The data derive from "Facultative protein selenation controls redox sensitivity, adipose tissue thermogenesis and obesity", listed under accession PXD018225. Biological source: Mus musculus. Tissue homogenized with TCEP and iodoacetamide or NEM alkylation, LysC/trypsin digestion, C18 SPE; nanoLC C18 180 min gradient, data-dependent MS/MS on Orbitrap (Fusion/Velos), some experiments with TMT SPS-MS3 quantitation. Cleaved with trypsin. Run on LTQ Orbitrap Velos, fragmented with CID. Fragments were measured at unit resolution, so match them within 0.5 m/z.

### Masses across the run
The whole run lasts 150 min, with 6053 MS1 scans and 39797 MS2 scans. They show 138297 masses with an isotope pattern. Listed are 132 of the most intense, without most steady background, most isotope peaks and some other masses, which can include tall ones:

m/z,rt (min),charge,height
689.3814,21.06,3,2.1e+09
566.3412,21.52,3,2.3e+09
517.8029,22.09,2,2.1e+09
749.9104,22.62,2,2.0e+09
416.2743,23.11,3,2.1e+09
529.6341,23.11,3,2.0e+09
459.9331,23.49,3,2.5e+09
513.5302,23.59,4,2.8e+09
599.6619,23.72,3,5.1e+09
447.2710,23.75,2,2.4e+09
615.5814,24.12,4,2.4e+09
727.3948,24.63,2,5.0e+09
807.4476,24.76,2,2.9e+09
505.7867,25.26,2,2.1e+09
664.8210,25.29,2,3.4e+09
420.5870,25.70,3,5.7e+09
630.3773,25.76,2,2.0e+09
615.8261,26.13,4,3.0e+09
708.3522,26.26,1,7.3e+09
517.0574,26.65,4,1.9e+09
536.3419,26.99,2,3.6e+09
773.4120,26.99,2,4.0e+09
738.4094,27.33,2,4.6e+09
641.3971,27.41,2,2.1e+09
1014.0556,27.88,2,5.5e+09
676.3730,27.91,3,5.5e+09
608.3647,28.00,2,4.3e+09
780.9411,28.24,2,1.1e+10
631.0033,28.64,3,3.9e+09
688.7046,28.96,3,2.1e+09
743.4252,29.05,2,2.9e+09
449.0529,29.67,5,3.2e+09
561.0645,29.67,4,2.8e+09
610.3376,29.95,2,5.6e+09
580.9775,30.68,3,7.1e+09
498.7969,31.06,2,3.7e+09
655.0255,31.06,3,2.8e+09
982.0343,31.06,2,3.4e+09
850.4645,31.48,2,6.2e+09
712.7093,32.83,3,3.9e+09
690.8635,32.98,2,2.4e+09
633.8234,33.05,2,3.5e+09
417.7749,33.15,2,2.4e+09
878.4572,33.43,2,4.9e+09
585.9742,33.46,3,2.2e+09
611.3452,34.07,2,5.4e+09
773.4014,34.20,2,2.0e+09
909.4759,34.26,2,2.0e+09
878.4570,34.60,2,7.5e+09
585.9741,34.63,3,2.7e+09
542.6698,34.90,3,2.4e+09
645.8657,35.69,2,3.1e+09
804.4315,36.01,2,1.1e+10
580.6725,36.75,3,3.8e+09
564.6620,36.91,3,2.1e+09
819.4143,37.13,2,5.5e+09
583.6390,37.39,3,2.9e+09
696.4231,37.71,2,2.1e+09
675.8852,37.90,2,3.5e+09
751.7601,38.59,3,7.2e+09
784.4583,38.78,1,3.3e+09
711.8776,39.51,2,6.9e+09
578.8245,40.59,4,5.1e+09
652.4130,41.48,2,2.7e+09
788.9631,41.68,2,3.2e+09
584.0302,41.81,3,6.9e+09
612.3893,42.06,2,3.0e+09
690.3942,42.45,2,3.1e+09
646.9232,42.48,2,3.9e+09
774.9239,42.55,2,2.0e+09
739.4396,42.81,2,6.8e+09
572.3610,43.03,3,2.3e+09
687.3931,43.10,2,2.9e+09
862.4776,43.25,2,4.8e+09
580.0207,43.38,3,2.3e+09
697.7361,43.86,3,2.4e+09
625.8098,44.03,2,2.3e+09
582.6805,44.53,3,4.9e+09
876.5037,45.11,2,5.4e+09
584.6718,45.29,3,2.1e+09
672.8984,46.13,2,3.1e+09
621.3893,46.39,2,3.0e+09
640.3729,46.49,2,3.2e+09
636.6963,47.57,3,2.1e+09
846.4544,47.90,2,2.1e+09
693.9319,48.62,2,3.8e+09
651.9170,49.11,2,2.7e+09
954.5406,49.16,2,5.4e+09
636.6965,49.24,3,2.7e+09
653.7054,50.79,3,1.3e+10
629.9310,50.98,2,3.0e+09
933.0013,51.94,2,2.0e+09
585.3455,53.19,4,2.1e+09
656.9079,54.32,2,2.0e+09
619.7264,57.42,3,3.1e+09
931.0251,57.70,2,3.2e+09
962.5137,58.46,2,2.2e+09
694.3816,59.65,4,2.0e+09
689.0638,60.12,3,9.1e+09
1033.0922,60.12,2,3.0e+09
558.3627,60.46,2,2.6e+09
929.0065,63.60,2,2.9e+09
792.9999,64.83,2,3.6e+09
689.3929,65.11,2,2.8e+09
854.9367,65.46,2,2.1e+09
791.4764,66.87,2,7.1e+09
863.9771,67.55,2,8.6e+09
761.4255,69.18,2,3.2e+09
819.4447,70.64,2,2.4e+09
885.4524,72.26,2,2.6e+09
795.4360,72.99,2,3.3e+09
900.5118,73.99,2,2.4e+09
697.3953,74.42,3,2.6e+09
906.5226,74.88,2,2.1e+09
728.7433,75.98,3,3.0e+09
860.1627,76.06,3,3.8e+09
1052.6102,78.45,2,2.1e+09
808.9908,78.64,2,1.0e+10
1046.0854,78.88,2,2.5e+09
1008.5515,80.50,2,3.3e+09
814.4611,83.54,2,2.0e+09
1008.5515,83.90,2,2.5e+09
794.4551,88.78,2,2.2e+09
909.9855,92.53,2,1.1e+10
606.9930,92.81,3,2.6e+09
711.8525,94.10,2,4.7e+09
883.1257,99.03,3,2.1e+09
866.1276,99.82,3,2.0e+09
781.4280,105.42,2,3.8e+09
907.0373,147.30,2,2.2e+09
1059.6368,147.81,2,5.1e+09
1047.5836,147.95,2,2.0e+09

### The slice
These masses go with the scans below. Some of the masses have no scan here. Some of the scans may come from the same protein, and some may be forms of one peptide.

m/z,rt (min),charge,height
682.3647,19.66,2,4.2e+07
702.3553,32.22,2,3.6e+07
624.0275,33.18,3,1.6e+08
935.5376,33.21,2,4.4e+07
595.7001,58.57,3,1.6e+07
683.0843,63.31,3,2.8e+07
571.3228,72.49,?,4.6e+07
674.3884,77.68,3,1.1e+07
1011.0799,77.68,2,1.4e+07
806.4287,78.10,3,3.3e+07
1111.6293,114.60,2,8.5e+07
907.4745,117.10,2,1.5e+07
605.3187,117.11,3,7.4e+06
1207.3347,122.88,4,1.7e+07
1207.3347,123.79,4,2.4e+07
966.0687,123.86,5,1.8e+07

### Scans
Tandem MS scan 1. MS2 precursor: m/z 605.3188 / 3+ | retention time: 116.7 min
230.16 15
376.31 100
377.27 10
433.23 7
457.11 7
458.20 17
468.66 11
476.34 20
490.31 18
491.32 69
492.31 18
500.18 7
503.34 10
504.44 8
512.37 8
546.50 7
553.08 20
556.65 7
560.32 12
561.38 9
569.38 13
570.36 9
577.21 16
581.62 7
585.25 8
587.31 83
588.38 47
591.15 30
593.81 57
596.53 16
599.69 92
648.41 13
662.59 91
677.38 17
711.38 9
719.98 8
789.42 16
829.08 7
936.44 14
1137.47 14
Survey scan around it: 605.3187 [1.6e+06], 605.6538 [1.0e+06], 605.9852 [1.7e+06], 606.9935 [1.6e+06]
Peak assignments: y1 +K(tmt) (376.31) | y2 +D (491.32) | y3 +W (677.38) | b4 (789.42) | b5 +F (936.44) | b5^2 (468.66) | b6^2 +S (512.37) | b7 +N (1137.47) | b7^2 (569.38) | b8^2 +W (662.59) | b9^2 +D (719.98) | b6-18^2 (503.34) | b7-18^2 (560.32) | precursor-18^3 (599.69) | y1+i (377.27) | y2+i (492.31)
First choice: (tmt)-WLEMFSNWDK(tmt)
Posterior probability: 99%
Could also be: n/a

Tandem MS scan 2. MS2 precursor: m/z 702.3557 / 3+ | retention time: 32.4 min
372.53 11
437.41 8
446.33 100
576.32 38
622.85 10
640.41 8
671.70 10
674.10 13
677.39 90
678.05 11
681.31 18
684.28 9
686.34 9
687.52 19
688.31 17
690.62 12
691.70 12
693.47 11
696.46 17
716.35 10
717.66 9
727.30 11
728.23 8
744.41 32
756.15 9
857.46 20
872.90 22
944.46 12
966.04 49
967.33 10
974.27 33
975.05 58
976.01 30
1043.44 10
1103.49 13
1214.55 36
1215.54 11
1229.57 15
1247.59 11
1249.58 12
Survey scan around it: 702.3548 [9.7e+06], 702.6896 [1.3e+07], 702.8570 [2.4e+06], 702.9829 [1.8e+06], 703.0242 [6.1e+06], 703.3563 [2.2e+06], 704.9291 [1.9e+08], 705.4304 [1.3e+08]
Peak assignments: y6^2 (446.33) | y14^2 (872.90) | b3 +(tmt)-MTN (576.32) | b6 +PAI (857.46) | b9 +QND (1214.55) | b14^2 (966.04) | y4-17 (640.41) | y8-17 (1103.49) | y10^2 or b10^2 (681.31) | b5-17 or y5-17 (727.30) | y5 or b5 (744.41) | precursor-18^3 (696.46) | b9+i (1215.54)
First choice: (tmt)-MTNPAIQNDFSYYRR
Posterior probability: 99%
Could also be: n/a

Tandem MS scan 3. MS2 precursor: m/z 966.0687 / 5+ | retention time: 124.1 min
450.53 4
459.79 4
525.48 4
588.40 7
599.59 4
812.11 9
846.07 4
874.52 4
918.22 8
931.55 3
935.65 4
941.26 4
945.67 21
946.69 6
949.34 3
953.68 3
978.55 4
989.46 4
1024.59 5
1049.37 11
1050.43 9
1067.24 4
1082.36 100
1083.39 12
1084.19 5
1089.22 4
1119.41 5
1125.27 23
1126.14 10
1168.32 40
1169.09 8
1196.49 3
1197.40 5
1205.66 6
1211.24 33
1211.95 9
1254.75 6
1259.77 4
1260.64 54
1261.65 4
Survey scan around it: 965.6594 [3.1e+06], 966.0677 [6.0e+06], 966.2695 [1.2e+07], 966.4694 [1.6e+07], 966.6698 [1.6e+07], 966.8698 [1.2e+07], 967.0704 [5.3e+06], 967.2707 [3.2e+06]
Peak assignments: y16^2 (1024.59) | y25^3 (1082.36) | y26^3 +E (1125.27) | y28^3 +EE (1211.24) | b3 +(tmt)-NMI (588.40) | b6 +ENS (918.22) | b7 +M (1049.37) | b8 +F (1196.49) | b7+i (1050.43)
First choice: (tmt)-NMIENSMFEEEPDVVDLAK(tmt)EPC(nem)LHPLEPDEVEYEPR
Posterior probability: 90%
Could also be: n/a

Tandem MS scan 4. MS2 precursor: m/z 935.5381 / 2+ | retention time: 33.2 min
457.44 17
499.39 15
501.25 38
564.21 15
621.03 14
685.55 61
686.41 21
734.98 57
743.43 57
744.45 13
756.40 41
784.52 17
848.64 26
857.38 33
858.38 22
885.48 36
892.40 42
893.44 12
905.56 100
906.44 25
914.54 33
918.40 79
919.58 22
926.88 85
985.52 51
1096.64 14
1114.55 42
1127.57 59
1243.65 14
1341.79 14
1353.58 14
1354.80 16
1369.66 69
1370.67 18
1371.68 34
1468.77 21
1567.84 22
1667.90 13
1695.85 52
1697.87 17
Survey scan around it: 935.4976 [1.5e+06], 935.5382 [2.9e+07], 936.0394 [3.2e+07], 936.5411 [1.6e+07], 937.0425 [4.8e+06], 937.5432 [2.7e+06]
Peak assignments: y4 (501.25) | y6 +IE (743.43) | y8 +IE (985.52) | y9 +E (1114.55) | y10 +E (1243.65) | y11 +Q (1371.68) | b2 +(tmt)-IR (499.39) | b4 +QE (756.40) | b5 +E (885.48) | b7 +IE (1127.57) | b7^2 (564.21) | b8^2 +I (621.03) | b9 +E (1369.66) | b9^2 (685.55) | b10 +V (1468.77) | b10^2 (734.98) | b11 +V (1567.84) | b11^2 (784.52) | b12 +Q (1695.85) | b12^2 (848.64) | y9-18 (1096.64) | y11-18 (1353.58) | a9 (1341.79) | a12 (1667.90) | precursor-18^2 (926.88) | y6+i (744.45) | b9+i (1370.67)
First choice: (tmt)-IRQEEIEIEVVQR
Posterior probability: 99%
Could also be: n/a

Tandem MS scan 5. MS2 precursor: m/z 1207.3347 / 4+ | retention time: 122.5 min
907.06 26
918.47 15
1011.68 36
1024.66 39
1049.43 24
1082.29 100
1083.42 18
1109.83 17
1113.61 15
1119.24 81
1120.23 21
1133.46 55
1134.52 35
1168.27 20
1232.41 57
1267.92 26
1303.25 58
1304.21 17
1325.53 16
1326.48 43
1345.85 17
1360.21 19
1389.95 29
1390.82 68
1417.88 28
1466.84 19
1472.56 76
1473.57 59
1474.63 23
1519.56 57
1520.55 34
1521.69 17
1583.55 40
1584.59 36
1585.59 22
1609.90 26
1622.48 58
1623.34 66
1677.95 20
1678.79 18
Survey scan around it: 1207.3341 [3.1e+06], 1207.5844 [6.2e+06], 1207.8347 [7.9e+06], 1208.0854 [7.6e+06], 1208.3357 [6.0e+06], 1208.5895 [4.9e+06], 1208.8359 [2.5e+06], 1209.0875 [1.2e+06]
The same neutral mass as scan 3, in a different charge state, but 2 min earlier. The peaks in common include that scan's b6, b7 and y16^2.
Peak assignments: y9 (1133.46) | y12 +PLE (1472.56) | y16^2 (1024.66) | y18^2 +K(tmt)E (1267.92) | y19^2 +A (1303.25) | y20^3 +L (907.06) | y22^2 +VD (1466.84) | y25^2 +PDV (1622.48) | b6 (918.47) | b7 +M (1049.43) | b9 +FE (1325.53) | b11 +EE (1583.55) | b20^2 (1389.95) | b30^3 (1345.85) | b24^2 or y26-18^2 (1677.95) | y9+i (1134.52) | y12+i (1473.57) | b11+i (1584.59)
First choice: (tmt)-NMIENSMFEEEPDVVDLAK(tmt)EPC(nem)LHPLEPDEVEYEPR
Posterior probability: 90%
Could also be: n/a

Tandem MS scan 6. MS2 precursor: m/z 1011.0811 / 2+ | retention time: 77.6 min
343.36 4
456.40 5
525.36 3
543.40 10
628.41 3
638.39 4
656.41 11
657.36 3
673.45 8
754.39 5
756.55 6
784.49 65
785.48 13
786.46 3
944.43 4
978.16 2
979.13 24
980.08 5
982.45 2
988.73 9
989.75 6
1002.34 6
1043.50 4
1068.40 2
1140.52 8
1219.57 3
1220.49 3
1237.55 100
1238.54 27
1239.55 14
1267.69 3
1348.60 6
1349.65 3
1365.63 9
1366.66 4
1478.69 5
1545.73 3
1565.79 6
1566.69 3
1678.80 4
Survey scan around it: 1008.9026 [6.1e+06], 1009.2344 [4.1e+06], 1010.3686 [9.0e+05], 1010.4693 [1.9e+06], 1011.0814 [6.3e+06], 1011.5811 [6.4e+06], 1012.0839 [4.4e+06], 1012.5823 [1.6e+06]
Peak assignments: y6 (657.36) | y7 +P (754.39) | y10 +GMT (1043.50) | y11 +P (1140.52) | y12 +P (1237.55) | y13 +Q (1365.63) | y14 +L (1478.69) | y15 +S (1565.79) | b2 +(tmt)-LL (456.40) | b3 +S (543.40) | b4 +L (656.41) | b5 +Q (784.49) | b10 (1267.69) | y12-18 (1219.57) | y13-17 (1348.60) | b3-18 (525.36) | b4-18 (638.39) | a4 (628.41) | a5 (756.55) | b5+i (785.48) | y12+i (1238.54) | y13-17+i (1349.65) | y13+i (1366.66) | y15+i (1566.69)
First choice: (tmt)-LLSLQPPGMTPVSQAPR
Posterior probability: 99%
Could also be: n/a

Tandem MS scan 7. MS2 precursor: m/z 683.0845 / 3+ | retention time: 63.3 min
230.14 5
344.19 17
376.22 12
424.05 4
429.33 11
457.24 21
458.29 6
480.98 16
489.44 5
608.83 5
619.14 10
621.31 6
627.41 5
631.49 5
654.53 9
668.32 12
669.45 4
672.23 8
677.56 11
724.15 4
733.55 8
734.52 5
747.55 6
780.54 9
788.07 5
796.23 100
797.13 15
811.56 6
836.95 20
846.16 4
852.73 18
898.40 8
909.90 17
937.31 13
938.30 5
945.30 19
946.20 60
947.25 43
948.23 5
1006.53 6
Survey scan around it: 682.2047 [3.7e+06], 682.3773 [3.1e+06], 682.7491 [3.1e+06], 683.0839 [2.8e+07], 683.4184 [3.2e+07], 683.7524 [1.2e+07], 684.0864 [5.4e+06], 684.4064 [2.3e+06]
Peak assignments: y1 +K(tmt) (376.22) | y2 +K(tmt) (733.55) | y3^2 +I (424.05) | y4^2 +N (480.98) | y6^2 +FE (619.14) | y7^2 +A (654.53) | y8^2 +W (747.55) | y9^2 +P (796.23) | y10^2 +I (852.73) | b1 +(tmt)-N (344.19) | b2 +I (457.24) | b5 +PWA (811.56) | b10^2 (836.95) | a2 (429.33) | b2+i (458.29)
First choice: (tmt)-NIPWAFENIK(tmt)K(tmt)
Posterior probability: 99%
Could also be: n/a

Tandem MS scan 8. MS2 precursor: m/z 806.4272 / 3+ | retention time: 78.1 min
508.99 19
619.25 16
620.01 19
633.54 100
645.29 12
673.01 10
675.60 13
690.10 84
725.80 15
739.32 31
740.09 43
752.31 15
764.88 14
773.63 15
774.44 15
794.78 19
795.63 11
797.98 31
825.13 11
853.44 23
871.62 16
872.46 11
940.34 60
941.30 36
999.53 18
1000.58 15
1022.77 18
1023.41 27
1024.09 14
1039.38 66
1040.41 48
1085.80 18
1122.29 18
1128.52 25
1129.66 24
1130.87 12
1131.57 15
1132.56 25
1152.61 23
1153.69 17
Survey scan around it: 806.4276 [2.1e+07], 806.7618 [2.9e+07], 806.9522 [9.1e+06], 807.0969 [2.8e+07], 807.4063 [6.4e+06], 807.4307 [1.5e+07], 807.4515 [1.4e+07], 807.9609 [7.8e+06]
Peak assignments: y6 (752.31) | y8 +ST (940.34) | y9 +V (1039.38) | y10 +L (1152.61) | y11^2 +H (645.29) | b6 (871.62) | b7 +Q (999.53) | b8 +E (1128.52) | b9^2 +H (633.54) | b10^2 +L (690.10) | b11^2 +V (739.32) | b18^2 (1122.29) | y7 or b6-18 (853.44) | b6+i (872.46) | y8+i (941.30) | y9+i (1040.41) | y10+i (1153.69)
First choice: (tmt)-LAWTGIQEHLVSTGFNQMR
Posterior probability: 99%
Could also be: n/a

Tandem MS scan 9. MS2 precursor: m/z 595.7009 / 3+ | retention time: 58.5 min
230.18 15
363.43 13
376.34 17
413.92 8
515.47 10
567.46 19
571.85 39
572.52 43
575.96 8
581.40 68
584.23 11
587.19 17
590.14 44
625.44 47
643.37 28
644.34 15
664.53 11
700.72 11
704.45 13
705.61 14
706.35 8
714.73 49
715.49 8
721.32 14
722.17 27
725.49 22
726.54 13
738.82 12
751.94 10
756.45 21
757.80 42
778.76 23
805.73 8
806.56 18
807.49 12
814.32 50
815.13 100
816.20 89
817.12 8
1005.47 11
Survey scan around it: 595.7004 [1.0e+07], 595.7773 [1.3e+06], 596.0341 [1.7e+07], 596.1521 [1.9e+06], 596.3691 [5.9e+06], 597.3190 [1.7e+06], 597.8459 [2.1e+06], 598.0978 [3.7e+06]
Peak assignments: y1 +K(tmt) (376.34) | y6^2 (515.47) | y7^2 +L (571.85) | y10^2 +GLE (721.32) | b4 (643.37) | b5 +L (756.45) | b10^2 (705.61) | y4-17 (725.49) | b4-18 (625.44) | precursor-18^3 (590.14) | b4+i (644.34) | y4-17+i (726.54)
First choice: (tmt)-NGLELWTPLRK(tmt)
Posterior probability: 90%
Could also be: n/a

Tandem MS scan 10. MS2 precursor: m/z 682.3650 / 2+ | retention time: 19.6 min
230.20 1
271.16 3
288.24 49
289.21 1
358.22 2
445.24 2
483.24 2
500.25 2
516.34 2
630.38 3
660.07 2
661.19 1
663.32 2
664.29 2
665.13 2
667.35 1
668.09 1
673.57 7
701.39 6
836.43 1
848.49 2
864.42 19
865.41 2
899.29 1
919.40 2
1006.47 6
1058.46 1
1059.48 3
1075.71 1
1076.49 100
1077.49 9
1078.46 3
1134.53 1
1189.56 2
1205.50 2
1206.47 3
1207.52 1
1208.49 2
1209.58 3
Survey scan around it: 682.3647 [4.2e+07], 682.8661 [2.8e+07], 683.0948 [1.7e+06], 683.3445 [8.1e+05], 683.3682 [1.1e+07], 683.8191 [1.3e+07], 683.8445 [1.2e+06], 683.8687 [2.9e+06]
Peak assignments: y2 +LR (288.24) | y4 +PD (500.25) | y9 (1006.47) | b1 +(tmt)-Q (358.22) | b3 +SA (516.34) | b4 +N (630.38) | b5 +A (701.39) | b6 +Y (864.42) | b8 +PD (1076.49) | b9 +L (1189.56) | y2-17 (271.16) | y4-17 (483.24) | b8-18 (1058.46) | b8-17 (1059.48) | precursor-18^2 (673.57) | b6+i (865.41) | b8+i (1077.49)
First choice: (tmt)-QSANAYPDLR
Posterior probability: 99%
Could also be: n/a

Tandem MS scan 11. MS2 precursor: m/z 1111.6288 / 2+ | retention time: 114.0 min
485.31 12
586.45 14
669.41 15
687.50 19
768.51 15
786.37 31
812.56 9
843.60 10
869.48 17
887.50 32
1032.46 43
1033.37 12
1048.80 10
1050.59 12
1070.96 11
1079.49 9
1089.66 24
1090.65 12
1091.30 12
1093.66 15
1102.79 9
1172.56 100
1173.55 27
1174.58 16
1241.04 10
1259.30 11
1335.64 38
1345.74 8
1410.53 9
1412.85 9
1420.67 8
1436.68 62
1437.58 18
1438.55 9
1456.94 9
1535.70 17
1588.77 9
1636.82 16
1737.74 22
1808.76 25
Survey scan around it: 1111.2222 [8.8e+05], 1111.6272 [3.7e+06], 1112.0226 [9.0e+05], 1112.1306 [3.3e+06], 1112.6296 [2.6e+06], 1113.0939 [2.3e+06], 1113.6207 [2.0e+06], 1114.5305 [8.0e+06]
Peak assignments: y10 (1172.56) | y11 +Y (1335.64) | y12 +T (1436.68) | y13 +V (1535.70) | y14 +T (1636.82) | y15 +T (1737.74) | y16 +A (1808.76) | b3 +(tmt)-AIA (485.31) | b4 +T (586.45) | b5 +T (687.50) | b6 +V (786.37) | b7 +T (887.50) | b8 +Y (1050.59) | b5-18 (669.41) | b7-18 (869.48) | b8-18 (1032.46) | b13-18 (1588.77) | b6-18 or y13^2 (768.51) | precursor-18^2 (1102.79) | b8-18+i (1033.37) | y10+i (1173.55) | y12+i (1437.58)
First choice: (tmt)-AIATTVTYPMQTVQSILR
Posterior probability: 90%
Could also be: n/a

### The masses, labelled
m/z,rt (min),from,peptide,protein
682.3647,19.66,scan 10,(tmt)-QSANAYPDLR,Pros1
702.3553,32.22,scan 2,(tmt)-MTNPAIQNDFSYYRR,Cyrib
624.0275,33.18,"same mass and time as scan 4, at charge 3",(tmt)-IRQEEIEIEVVQR,Flot2
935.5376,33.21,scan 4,(tmt)-IRQEEIEIEVVQR,Flot2
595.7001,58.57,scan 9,(tmt)-NGLELWTPLRK(tmt),Pros1
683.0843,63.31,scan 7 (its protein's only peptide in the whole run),(tmt)-NIPWAFENIK(tmt)K(tmt),Parp4 (rests on one peptide)
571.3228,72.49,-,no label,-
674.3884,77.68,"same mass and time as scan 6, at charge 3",(tmt)-LLSLQPPGMTPVSQAPR,Coro7
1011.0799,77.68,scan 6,(tmt)-LLSLQPPGMTPVSQAPR,Coro7
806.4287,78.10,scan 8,(tmt)-LAWTGIQEHLVSTGFNQMR,Coro7
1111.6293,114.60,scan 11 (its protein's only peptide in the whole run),(tmt)-AIATTVTYPMQTVQSILR,Slc25a17 (rests on one peptide)
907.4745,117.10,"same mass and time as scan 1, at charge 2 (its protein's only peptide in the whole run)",(tmt)-WLEMFSNWDK(tmt),Tbc1d10b (rests on one peptide)
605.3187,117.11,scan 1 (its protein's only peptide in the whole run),(tmt)-WLEMFSNWDK(tmt),Tbc1d10b (rests on one peptide)
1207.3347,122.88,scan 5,(tmt)-NMIENSMFEEEPDVVDLAK(tmt)EPC(nem)LHPLEPDEVEYEPR,Lnpep
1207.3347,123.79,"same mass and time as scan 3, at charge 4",(tmt)-NMIENSMFEEEPDVVDLAK(tmt)EPC(nem)LHPLEPDEVEYEPR,Lnpep
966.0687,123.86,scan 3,(tmt)-NMIENSMFEEEPDVVDLAK(tmt)EPC(nem)LHPLEPDEVEYEPR,Lnpep

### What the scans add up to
- Scans 6 and 8: 2 peptides of Coronin-7 (Coro7, Q9D2V7). These scans cover residues 218-236 and 851-867 of its 922 residues.
- Scans 9 and 10: 2 peptides of Vitamin K-dependent protein S (Pros1, Q08761). These scans cover residues 102-111 and 581-591 of its 675 residues.